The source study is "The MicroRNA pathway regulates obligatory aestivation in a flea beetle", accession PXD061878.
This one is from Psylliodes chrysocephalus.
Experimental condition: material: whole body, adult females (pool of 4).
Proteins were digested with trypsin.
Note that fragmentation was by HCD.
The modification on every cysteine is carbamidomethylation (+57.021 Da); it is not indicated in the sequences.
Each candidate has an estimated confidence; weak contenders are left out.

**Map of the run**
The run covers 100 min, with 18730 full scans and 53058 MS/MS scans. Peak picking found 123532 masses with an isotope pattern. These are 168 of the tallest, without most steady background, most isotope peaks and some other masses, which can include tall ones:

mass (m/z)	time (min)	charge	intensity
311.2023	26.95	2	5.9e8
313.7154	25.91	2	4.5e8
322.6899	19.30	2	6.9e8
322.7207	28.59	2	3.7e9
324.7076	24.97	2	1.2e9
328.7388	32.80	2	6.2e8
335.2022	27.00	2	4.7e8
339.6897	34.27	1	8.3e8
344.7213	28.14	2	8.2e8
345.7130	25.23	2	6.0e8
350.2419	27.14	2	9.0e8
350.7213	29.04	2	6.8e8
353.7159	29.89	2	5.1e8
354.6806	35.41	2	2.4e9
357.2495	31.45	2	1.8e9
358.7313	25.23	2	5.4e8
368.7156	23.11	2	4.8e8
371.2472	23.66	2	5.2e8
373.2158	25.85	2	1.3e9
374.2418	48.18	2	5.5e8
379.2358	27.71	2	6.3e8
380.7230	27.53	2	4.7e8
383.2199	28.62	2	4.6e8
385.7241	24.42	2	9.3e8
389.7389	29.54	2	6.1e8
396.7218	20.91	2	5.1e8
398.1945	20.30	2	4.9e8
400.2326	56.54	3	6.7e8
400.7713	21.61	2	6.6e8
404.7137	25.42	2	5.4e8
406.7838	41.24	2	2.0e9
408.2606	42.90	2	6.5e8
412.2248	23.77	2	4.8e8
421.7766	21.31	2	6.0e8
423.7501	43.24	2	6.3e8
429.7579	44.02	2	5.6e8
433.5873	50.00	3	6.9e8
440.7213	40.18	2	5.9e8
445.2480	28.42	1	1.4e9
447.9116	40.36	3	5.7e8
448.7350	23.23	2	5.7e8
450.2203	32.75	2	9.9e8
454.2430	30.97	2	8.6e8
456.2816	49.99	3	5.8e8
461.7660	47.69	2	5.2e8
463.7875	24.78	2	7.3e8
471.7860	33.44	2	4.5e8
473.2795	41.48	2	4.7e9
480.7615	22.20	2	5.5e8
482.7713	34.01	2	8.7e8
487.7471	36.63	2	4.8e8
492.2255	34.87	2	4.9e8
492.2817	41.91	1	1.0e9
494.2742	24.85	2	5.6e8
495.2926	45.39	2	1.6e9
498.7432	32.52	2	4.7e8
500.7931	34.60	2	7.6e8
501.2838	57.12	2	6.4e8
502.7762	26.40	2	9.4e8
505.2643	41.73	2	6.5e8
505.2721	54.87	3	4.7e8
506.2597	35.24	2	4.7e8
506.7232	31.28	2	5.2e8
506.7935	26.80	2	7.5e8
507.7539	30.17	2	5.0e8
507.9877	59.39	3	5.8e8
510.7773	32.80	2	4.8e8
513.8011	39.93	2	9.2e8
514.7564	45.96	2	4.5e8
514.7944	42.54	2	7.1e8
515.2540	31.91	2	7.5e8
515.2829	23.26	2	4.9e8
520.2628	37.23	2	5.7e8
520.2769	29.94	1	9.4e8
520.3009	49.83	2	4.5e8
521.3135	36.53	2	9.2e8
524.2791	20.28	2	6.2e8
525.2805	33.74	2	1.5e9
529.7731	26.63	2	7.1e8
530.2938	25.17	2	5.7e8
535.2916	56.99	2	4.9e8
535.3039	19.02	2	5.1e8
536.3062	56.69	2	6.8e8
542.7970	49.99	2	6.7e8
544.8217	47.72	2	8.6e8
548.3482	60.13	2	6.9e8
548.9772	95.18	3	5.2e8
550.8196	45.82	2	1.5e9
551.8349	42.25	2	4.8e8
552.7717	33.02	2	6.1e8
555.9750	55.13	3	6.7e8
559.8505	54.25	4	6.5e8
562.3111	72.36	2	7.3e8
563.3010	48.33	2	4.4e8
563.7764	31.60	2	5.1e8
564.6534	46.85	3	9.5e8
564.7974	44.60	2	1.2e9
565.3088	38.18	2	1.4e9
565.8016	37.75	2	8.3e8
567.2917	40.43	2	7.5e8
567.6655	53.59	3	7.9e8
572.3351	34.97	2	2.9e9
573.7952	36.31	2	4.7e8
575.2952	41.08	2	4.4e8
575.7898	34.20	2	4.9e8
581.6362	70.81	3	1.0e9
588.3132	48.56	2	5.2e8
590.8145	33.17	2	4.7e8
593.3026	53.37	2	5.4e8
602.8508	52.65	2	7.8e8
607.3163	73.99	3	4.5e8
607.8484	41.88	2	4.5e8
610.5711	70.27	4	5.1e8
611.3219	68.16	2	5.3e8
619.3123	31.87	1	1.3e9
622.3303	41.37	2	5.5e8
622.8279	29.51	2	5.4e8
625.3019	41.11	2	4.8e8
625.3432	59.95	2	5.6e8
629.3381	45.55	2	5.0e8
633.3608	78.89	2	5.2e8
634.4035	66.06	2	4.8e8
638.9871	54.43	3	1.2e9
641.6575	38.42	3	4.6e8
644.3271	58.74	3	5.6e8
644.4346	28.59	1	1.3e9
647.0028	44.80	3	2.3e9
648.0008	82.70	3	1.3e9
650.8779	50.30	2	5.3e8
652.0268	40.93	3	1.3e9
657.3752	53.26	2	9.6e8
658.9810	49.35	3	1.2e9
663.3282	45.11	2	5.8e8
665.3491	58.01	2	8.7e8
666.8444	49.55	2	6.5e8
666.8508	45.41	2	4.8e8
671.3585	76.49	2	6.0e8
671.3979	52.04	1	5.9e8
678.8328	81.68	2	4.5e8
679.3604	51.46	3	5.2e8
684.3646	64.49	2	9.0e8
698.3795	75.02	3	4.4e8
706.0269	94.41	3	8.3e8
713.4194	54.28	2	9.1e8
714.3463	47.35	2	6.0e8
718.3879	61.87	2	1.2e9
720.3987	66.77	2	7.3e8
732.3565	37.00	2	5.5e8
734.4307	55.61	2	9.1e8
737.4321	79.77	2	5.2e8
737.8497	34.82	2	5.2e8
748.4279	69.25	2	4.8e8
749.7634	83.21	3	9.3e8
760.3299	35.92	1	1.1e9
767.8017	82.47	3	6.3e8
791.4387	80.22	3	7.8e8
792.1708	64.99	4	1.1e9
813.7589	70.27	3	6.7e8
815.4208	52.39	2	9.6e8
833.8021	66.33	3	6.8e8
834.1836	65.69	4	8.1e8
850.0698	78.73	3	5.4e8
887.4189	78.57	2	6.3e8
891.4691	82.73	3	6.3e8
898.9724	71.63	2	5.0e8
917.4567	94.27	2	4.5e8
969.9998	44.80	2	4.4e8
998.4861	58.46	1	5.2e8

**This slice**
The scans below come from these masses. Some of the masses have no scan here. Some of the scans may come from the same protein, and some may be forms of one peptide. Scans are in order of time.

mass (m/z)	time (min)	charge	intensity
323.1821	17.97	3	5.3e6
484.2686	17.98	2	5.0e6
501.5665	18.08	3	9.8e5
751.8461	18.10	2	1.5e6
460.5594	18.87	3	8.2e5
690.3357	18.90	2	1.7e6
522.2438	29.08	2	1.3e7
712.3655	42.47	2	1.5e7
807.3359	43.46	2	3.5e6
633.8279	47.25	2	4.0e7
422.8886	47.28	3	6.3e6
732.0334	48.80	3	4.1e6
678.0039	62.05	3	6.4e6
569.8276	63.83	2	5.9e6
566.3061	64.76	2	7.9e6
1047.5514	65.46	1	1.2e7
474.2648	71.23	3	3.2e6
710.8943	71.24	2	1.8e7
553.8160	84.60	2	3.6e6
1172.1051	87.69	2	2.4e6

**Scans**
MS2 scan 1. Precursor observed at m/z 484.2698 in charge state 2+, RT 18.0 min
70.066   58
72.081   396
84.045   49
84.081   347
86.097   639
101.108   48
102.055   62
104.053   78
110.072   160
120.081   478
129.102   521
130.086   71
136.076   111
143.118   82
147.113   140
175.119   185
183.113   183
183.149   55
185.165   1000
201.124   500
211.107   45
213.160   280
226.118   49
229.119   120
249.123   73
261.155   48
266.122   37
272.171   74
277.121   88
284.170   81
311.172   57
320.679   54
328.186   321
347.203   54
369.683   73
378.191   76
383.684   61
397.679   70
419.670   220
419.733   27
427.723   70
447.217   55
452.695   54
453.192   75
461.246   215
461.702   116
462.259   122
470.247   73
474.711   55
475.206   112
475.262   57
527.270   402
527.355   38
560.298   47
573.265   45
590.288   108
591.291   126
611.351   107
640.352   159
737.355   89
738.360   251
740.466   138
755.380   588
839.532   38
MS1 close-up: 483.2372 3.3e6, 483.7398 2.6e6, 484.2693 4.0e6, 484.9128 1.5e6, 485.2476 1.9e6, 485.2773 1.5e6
Best match: LVDLGSAHR (0.99)
Source protein: Obscurin (PSYICH_LOCUS8494, A0A9P0GAI6)
Assignments: 72.081: imm(V); 86.097: imm(L/I); 110.072: imm(H); 175.119: y1; 185.165: a2; 201.124: internal-DL-28; 213.160: b2; 229.119: internal-DL; 320.679: y6^2+; 328.186: b3; 369.683: y7-17^2+; 378.191: y7^2+; 427.723: y8^2+; 470.247: y4; 475.262: p-18^2+; 527.270: y5; 640.352: y6; 738.360: y7-17; 755.380: y7

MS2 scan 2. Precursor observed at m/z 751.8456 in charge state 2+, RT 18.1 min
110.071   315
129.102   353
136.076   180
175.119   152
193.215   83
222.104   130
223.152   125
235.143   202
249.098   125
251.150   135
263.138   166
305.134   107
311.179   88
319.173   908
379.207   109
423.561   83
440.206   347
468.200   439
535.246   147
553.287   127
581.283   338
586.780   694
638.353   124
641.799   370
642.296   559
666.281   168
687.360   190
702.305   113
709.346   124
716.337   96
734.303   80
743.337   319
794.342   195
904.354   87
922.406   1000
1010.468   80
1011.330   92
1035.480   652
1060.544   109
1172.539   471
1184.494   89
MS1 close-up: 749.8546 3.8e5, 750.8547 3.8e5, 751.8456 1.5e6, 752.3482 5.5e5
Best match: AMQHLQQMTDSGR (0.99)
Source protein: Obscurin (PSYICH_LOCUS8494, A0A9P0GAI6)
Assignments: 110.071: imm(H); 175.119: y1; 251.150: internal-HL; 319.173: y3; 379.207: internal-QHL; 440.206: a4; 468.200: b4; 535.246: y5; 553.287: a5; 581.283: b5; 586.780: y10^2+; 641.799: y11-18^2+; 642.296: y11-17^2+; 666.281: y6; 709.346: b6; 716.337: y12^2+; 743.337: p-17^2+; 794.342: y7; 922.406: y8; 1035.480: y9; 1172.539: y10

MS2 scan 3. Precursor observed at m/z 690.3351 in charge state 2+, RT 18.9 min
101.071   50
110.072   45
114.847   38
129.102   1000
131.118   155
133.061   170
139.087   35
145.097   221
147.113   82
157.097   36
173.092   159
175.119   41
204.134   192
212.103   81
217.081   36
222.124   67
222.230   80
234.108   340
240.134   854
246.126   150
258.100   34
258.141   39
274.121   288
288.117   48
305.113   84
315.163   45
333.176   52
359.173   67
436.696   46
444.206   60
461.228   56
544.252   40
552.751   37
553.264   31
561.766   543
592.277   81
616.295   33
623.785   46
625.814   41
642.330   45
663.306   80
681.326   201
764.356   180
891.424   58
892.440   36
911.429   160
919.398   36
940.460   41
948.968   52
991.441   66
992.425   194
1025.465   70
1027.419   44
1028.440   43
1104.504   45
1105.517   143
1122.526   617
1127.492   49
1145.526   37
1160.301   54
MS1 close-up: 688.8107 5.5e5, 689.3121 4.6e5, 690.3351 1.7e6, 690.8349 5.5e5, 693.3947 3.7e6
Best match: EKPNFTAMQEGK (0.99)
Source protein: Obscurin (PSYICH_LOCUS8494, A0A9P0GAI6)
Assignments: 101.071: imm(Q); 129.102: y1-18; 145.097: internal-TA-28; 147.113: y1; 173.092: internal-TA; 204.134: y2; 212.103: internal-PN; 240.134: b2-18; 258.141: b2; 315.163: y3-18; 333.176: y3; 359.173: internal-PNF; 444.206: y4-17; 461.228: y4; 561.766: y10^2+; 592.277: y5; 625.814: y11^2+; 663.306: y6; 681.326: p-18^2+; 764.356: y7; 911.429: y8; 1025.465: y9; 1104.504: y10-18; 1122.526: y10

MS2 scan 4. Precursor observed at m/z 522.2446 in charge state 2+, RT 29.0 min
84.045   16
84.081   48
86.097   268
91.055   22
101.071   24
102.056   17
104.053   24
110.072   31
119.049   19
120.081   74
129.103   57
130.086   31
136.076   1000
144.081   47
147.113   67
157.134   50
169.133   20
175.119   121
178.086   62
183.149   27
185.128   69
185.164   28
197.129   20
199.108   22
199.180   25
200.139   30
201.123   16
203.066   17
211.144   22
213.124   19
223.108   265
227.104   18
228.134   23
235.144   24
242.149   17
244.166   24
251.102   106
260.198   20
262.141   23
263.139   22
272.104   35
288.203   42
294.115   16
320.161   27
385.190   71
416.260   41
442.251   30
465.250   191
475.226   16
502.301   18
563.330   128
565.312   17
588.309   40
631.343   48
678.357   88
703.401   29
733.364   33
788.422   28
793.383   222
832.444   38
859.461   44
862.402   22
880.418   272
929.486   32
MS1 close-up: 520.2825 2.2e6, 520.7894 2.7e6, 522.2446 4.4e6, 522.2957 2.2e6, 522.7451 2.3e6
Best match: YSDDFQIR (0.99)
Source protein: Obscurin (PSYICH_LOCUS8494, A0A9P0GAI6)
Assignments: 84.045: imm(Q-17); 86.097: imm(L/I); 101.071: imm(Q); 120.081: imm(F); 136.076: imm(Y); 175.119: y1; 203.066: internal-SD; 223.108: a2; 242.149: internal-QI; 251.102: b2; 288.203: y2; 416.260: y3; 563.330: y4; 678.357: y5; 793.383: y6; 862.402: y7-18; 880.418: y7

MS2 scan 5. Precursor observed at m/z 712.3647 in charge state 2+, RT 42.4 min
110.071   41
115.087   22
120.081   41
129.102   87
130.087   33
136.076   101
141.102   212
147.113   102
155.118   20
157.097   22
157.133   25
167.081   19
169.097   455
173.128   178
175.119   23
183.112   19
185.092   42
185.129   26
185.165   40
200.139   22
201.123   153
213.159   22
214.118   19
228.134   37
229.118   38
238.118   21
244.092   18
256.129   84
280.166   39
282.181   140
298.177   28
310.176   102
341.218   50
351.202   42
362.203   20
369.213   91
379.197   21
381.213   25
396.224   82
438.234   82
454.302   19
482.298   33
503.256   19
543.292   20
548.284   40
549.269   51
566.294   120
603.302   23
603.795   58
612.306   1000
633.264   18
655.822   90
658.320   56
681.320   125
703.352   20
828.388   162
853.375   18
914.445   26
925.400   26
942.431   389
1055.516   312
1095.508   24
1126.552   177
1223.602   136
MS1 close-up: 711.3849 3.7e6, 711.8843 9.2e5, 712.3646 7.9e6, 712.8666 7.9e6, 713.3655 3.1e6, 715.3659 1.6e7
Best match: LSPALNFDQGAYK (0.99)
Source protein: Obscurin (PSYICH_LOCUS8494, A0A9P0GAI6)
Assignments: 120.081: imm(F); 129.102: y1-18; 130.087: y1-17; 136.076: imm(Y); 141.102: internal-PA-28; 147.113: y1; 157.097: internal-SP-28; 157.133: internal-AL-28; 167.081: internal-SP-18; 169.097: internal-PA; 173.128: a2; 183.112: b2-18; 185.092: internal-SP; 185.129: internal-AL; 200.139: internal-LN-28; 201.123: b2; 228.134: internal-LN; 238.118: internal-SPA-18; 244.092: internal-DQ; 256.129: internal-SPA; 280.166: b3-18; 282.181: internal-PAL; 298.177: b3; 310.176: y2; 341.218: a4; 351.202: b4-18; 369.213: b4; 381.213: y3; 396.224: internal-PALN; 438.234: y4; 454.302: a5; 482.298: b5; 543.292: internal-PALNF; 549.269: y5-17; 566.294: y5; 603.302: y11-18^2+; 603.795: y11-17^2+; 612.306: y11^2+; 655.822: y12^2+; 658.320: internal-PALNFD; 681.320: y6; 703.352: p-18^2+; 828.388: y7; 925.400: y8-17; 942.431: y8; 1055.516: y9; 1126.552: y10; 1223.602: y11

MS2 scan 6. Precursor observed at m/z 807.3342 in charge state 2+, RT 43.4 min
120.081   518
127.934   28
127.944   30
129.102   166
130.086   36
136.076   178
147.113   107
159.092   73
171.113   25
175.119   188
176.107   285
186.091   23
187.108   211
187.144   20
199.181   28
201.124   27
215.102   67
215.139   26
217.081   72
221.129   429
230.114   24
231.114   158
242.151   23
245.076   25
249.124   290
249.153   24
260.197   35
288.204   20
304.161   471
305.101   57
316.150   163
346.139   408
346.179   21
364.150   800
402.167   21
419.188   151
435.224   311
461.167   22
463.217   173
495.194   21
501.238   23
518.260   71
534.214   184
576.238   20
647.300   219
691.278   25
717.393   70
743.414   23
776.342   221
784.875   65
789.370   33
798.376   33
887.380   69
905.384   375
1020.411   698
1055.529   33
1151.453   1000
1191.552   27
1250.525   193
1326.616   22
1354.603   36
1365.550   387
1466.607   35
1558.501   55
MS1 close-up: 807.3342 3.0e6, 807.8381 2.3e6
Best match: FTDVMDEEIDDER (0.99)
Source protein: Obscurin (PSYICH_LOCUS8494, A0A9P0GAI6)
Assignments: 120.081: imm(F); 175.119: y1; 187.108: internal-DV-28; 215.102: internal-DV; 217.081: internal-TD; 221.129: a2; 231.114: b2-18; 245.076: internal-DE; 249.124: b2; 304.161: y2; 316.150: internal-TDV; 346.139: b3-18; 364.150: b3; 419.188: y3; 435.224: a4; 461.167: internal-DVMD; 463.217: b4; 534.214: y4; 647.300: y5; 691.278: b6-18; 776.342: y6; 887.380: y7-18; 905.384: y7; 1020.411: y8; 1151.453: y9; 1250.525: y10; 1365.550: y11; 1466.607: y12

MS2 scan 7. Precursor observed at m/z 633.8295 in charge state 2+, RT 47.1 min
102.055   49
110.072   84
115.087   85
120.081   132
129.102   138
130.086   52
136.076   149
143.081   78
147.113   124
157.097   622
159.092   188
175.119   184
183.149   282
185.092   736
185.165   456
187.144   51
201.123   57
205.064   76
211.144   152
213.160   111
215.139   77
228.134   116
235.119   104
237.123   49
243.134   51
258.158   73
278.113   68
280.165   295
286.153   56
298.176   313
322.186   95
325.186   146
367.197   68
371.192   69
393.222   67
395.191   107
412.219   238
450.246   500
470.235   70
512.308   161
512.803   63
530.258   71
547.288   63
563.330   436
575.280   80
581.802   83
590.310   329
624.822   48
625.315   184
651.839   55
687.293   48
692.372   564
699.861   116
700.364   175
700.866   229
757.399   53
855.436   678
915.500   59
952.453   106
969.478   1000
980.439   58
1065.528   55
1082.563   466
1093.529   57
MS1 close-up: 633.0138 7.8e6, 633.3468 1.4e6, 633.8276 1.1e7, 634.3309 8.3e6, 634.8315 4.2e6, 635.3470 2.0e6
Best match: SPLNYEIGAFR (0.99)
Source protein: Obscurin (PSYICH_LOCUS8494, A0A9P0GAI6)
Assignments: 102.055: imm(E); 120.081: imm(F); 136.076: imm(Y); 157.097: a2; 175.119: y1; 183.149: internal-PL-28; 185.092: b2; 211.144: internal-PL; 215.139: internal-EI-28; 228.134: internal-LN; 243.134: internal-EI; 278.113: internal-NY; 280.165: b3-18; 298.176: b3; 322.186: y2; 325.186: internal-PLN; 371.192: internal-EIGA; 393.222: y3; 395.191: b4-17; 412.219: b4; 450.246: y4; 547.288: a5; 563.330: y5; 575.280: b5; 581.802: y10-17^2+; 590.310: y10^2+; 624.822: p-18^2+; 625.315: p-17^2+; 687.293: b6-17; 692.372: y6; 855.436: y7; 952.453: y8-17; 969.478: y8; 1065.528: y9-17; 1082.563: y9

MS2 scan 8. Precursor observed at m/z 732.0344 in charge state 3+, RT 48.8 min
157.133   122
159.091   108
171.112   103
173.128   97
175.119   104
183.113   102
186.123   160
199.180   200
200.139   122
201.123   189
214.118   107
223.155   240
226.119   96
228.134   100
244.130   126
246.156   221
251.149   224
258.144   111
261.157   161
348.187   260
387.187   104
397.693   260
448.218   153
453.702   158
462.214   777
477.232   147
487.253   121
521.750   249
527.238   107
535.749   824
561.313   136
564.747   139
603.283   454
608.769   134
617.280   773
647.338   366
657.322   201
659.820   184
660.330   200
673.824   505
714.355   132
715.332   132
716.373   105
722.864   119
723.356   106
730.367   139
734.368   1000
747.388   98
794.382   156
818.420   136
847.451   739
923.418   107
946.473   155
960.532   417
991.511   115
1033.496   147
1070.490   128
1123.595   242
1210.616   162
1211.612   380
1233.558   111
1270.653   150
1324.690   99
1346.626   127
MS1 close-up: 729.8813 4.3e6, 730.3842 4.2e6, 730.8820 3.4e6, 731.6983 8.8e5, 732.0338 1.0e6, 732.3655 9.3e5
Best match: KADNIDHEFYLISGLESNK with an M+1 precursor (0.99)
Source protein: Obscurin (PSYICH_LOCUS8494, A0A9P0GAI6)
Assignments: 171.112: internal-GL; 173.128: internal-IS-28; 183.113: b2-17; 200.139: b2; 201.123: internal-IS; 228.134: internal-NI; 244.130: y2-17; 258.144: internal-ISG; 261.157: y2; 348.187: y3; 387.187: internal-SGLE; 397.693: b7^2+; 453.702: b8-17^2+; 462.214: b8^2+; 477.232: y4; 527.238: b9-17^2+; 535.749: b9^2+; 608.769: b10-17^2+; 617.280: b10^2+; 647.338: y6; 657.322: b6; 673.824: b11^2+; 730.367: b12^2+; 734.368: y7; 794.382: b7; 847.451: y8; 923.418: b8; 960.532: y9; 1070.490: b9; 1123.595: y10; 1233.558: b10; 1270.653: y11; 1346.626: b11

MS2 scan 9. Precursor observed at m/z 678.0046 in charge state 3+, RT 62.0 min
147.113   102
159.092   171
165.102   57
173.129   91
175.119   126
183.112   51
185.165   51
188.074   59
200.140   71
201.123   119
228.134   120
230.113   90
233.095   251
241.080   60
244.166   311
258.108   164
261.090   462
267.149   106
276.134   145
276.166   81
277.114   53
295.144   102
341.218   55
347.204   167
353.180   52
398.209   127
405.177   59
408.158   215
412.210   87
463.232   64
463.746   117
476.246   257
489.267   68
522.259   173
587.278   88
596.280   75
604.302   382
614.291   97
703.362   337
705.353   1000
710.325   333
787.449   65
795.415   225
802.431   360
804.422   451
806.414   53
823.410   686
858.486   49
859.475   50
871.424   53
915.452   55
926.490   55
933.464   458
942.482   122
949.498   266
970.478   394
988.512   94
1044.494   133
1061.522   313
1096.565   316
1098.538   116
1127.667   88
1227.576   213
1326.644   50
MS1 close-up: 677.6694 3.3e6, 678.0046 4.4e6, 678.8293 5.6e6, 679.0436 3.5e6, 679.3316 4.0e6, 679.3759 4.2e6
Best match: YRFENLFQEVTQEATR with an M+1 precursor (0.99)
Source protein: Obscurin (PSYICH_LOCUS8494, A0A9P0GAI6)
Assignments: 165.102: y3-18^2+; 173.129: internal-VT-28; 175.119: y1; 183.112: internal-VT-18; 200.140: internal-NL-28; 201.123: internal-VT; 228.134: internal-NL; 230.113: y4-17^2+; 258.108: internal-QE; 276.134: internal-FQ; 276.166: y2; 347.204: y3; 353.180: y6^2+; 405.177: internal-FQE; 412.210: b6^2+; 476.246: y4; 522.259: y9-18^2+; 587.278: y5-17; 596.280: b4; 604.302: y5; 614.291: b9^2+; 705.353: y6; 710.325: b5; 795.415: a6; 804.422: y7; 823.410: b6; 915.452: y8-18; 933.464: y8; 942.482: a7; 970.478: b7; 1044.494: y9-17; 1061.522: y9; 1098.538: b8; 1227.576: b9; 1326.644: b10

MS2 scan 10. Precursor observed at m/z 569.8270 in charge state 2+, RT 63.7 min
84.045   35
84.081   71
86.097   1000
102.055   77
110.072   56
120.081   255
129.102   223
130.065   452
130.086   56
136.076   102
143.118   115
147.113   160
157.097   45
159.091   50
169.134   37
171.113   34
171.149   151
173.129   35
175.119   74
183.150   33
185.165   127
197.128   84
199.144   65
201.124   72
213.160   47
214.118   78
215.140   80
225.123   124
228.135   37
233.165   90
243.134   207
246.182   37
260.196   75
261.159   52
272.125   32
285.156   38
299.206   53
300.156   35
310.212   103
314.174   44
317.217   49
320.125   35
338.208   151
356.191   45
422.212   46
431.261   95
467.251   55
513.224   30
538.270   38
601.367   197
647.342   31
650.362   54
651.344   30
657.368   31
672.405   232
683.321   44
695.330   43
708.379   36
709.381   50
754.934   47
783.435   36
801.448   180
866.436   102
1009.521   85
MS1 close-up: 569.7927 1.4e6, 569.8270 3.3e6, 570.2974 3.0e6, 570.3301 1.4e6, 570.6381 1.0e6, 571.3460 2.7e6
Best match: [Gln->pyro-Glu]-QLIEAGINAVK (0.99)
Source protein: Thioredoxin domain-containing protein (PSYICH_LOCUS12889, A0A9P0D210)
Assignments: 84.045: a1; 84.081: imm(K-17); 86.097: imm(L/I); 102.055: imm(E); 129.102: y1-18; 130.086: y1-17; 143.118: internal-GI-28; 147.113: y1; 171.113: internal-GI; 197.128: a2; 215.140: internal-IE-28; 225.123: b2; 228.135: internal-IN; 243.134: internal-IE; 246.182: y2; 285.156: internal-GIN; 299.206: y3-18; 310.212: a3; 314.174: internal-IEA; 317.217: y3; 338.208: b3; 356.191: internal-AGIN; 431.261: y4; 467.251: b4; 601.367: y6; 672.405: y7; 783.435: y8-18; 801.448: y8

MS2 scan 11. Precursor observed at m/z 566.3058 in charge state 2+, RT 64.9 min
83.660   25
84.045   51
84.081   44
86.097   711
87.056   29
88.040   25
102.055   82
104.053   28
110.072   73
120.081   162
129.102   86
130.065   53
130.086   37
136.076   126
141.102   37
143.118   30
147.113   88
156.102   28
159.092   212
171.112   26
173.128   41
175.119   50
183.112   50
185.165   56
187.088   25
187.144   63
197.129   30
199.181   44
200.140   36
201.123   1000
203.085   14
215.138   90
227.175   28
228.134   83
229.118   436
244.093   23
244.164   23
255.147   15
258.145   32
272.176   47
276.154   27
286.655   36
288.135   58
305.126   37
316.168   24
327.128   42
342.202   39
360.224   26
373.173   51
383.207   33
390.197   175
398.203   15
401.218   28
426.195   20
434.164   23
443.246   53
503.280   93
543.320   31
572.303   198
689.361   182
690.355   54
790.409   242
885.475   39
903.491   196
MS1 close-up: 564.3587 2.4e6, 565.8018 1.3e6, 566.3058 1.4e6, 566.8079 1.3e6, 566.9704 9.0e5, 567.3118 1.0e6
Best match: DILTWINEK (0.99)
Source protein: Thioredoxin domain-containing protein (PSYICH_LOCUS12889, A0A9P0D210)
Assignments: 84.045: imm(E-18); 84.081: imm(K-17); 86.097: imm(L/I); 87.056: imm(N); 88.040: a1; 102.055: imm(E); 129.102: y1-18; 130.086: y1-17; 147.113: y1; 159.092: imm(W); 187.144: internal-LT-28; 197.129: internal-LT-18; 199.181: internal-IL-28; 200.140: internal-IN-28; 201.123: a2; 215.138: internal-LT; 227.175: internal-IL; 228.134: internal-IN; 229.118: b2; 244.093: internal-NE; 258.145: y2-18; 276.154: y2; 288.135: internal-TW; 342.202: b3; 373.173: y3-17; 383.207: internal-LTW-18; 390.197: y3; 401.218: internal-LTW; 443.246: b4; 503.280: y4; 689.361: y5; 790.409: y6; 885.475: y7-18; 903.491: y7

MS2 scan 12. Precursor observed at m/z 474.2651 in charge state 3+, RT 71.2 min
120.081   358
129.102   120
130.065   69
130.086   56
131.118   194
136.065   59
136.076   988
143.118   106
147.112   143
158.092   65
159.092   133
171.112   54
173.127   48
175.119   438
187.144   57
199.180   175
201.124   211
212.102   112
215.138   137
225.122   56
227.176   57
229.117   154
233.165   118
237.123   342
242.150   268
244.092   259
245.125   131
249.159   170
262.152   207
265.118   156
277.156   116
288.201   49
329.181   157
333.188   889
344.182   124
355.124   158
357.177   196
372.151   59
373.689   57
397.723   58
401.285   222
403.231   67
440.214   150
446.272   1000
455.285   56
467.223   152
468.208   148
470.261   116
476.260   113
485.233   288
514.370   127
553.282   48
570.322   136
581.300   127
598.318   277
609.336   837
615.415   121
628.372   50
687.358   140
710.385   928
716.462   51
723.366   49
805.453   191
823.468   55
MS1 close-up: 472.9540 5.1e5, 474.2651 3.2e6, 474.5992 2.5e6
Best match: LQGADILTYLASR (0.99)
Source protein: Obscurin (PSYICH_LOCUS8494, A0A9P0GAI6)
Assignments: 136.076: imm(Y); 158.092: y1-17; 175.119: y1; 187.144: internal-LT-28; 199.180: internal-IL-28; 201.124: internal-DI-28; 215.138: internal-LT; 225.122: b2-17; 227.176: internal-IL; 229.117: internal-DI; 237.123: internal-TY-28; 242.150: b2; 244.092: internal-GAD; 245.125: y2-17; 249.159: internal-YL-28; 262.152: y2; 265.118: internal-TY; 277.156: internal-YL; 333.188: y3; 357.177: internal-GADI; 372.151: internal-QGAD; 403.231: y7-18^2+; 446.272: y4; 467.223: b5-18; 468.208: b5-17; 485.233: b5; 570.322: a6; 598.318: b6; 609.336: y5; 710.385: y6; 805.453: y7-18; 823.468: y7

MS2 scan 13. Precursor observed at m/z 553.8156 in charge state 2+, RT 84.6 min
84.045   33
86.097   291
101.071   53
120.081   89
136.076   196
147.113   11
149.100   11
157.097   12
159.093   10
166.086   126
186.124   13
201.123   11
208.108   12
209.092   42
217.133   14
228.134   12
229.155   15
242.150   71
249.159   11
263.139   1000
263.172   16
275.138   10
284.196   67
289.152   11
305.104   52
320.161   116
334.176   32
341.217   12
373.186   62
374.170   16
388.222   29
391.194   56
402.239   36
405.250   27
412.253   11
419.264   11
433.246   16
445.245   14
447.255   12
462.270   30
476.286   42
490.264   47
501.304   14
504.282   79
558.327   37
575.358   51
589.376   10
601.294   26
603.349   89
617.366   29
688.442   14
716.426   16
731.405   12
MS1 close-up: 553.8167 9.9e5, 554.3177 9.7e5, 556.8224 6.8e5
Best match: VGYLGLIQPF (0.99)
Source protein: NADH-ubiquinone oxidoreductase chain 1 (nad1, A0A3G1GS68)
Assignments: 84.045: imm(Q-17); 86.097: imm(L/I); 101.071: imm(Q); 120.081: imm(F); 136.076: imm(Y); 157.097: b2; 166.086: y1; 242.150: internal-IQ; 263.139: y2; 284.196: internal-LGL; 320.161: b3; 334.176: internal-GYL; 373.186: y3-18; 374.170: y3-17; 391.194: y3; 405.250: a4; 412.253: internal-GLIQ; 433.246: b4; 462.270: a5; 490.264: b5; 504.282: y4; 575.358: a6; 603.349: b6; 617.366: y5; 688.442: a7; 716.426: b7

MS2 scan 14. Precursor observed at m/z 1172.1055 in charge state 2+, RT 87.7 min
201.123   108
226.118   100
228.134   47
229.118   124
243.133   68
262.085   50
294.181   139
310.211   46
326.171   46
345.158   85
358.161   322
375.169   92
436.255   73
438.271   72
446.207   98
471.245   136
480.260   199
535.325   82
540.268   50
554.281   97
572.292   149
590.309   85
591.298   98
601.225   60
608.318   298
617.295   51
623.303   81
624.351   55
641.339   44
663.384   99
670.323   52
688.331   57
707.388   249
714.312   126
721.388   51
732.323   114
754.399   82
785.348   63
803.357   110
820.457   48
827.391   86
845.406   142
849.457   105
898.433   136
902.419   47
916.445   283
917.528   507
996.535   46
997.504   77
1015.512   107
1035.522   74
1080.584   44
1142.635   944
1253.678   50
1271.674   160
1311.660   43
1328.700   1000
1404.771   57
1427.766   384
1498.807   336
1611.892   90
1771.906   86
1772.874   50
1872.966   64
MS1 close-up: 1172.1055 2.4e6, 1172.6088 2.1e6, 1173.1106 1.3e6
Best match: DLELTCLAVGEPQPIVQWFK (0.99)
Source protein: Obscurin (PSYICH_LOCUS8494, A0A9P0GAI6)
Assignments: 201.123: a2; 226.118: internal-PQ; 228.134: internal-VQ; 229.118: b2; 243.133: internal-LE; 262.085: internal-TC; 294.181: y2; 310.211: internal-PIV; 345.158: internal-CLA; 358.161: b3; 375.169: internal-LTC; 436.255: internal-PQPI; 438.271: internal-QPIV; 446.207: internal-TCLA; 471.245: b4; 480.260: y3; 535.325: internal-PQPIV; 554.281: b5-18; 572.292: b5; 590.309: y4-18; 608.318: y4; 624.351: internal-PIVQW; 663.384: internal-PQPIVQ; 707.388: y5; 714.312: b6-18; 732.323: b6; 827.391: b7-18; 845.406: b7; 898.433: b8-18; 916.445: b8; 917.528: y7; 997.504: b9-18; 1015.512: b9; 1142.635: y9; 1271.674: y10; 1311.660: y11-17; 1328.700: y11; 1427.766: y12; 1498.807: y13; 1611.892: y14; 1771.906: y15; 1872.966: y16

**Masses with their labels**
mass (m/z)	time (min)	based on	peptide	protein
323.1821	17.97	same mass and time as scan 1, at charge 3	LVDLGSAHR	Obscurin (A0A9P0GAI6)
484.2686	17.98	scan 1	LVDLGSAHR	Obscurin (A0A9P0GAI6)
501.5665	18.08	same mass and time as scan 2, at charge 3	AMQHLQQMTDSGR	Obscurin (A0A9P0GAI6)
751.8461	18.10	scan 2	AMQHLQQMTDSGR	Obscurin (A0A9P0GAI6)
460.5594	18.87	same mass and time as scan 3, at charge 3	EKPNFTAMQEGK	Obscurin (A0A9P0GAI6)
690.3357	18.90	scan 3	EKPNFTAMQEGK	Obscurin (A0A9P0GAI6)
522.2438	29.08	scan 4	YSDDFQIR	Obscurin (A0A9P0GAI6)
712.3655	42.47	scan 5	LSPALNFDQGAYK	Obscurin (A0A9P0GAI6)
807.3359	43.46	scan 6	FTDVMDEEIDDER	Obscurin (A0A9P0GAI6)
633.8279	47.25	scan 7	SPLNYEIGAFR	Obscurin (A0A9P0GAI6)
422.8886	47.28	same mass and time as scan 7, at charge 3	SPLNYEIGAFR	Obscurin (A0A9P0GAI6)
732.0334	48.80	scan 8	KADNIDHEFYLISGLESNK with an M+1 precursor	Obscurin (A0A9P0GAI6)
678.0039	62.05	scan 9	YRFENLFQEVTQEATR with an M+1 precursor	Obscurin (A0A9P0GAI6)
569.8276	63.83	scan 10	[Gln->pyro-Glu]-QLIEAGINAVK	Thioredoxin domain-containing protein (A0A9P0D210)
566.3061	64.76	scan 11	DILTWINEK	Thioredoxin domain-containing protein (A0A9P0D210)
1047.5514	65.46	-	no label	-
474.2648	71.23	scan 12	LQGADILTYLASR	Obscurin (A0A9P0GAI6)
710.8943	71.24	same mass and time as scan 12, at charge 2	LQGADILTYLASR	Obscurin (A0A9P0GAI6)
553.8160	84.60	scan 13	VGYLGLIQPF	nad1
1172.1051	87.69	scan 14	DLELTCLAVGEPQPIVQWFK	Obscurin (A0A9P0GAI6)

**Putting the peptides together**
- Scans 1, 2, 3, 4, 5, 6, 7, 8, 9, 12 and 14: 11 peptides of Obscurin (PSYICH_LOCUS8494, A0A9P0GAI6). These scans cover residues 3309-3316, 3390-3400, 3462-3474, 3524-3555, 3580-3592, 3663-3681, 3720-3732, 3838-3850, 3899-3907 and 3974-3989 of its 4074 residues.
- Scans 10 and 11: 2 peptides of Thioredoxin domain-containing protein (PSYICH_LOCUS12889, A0A9P0D210). These scans cover residues 135-145 and 263-271 of its 432 residues.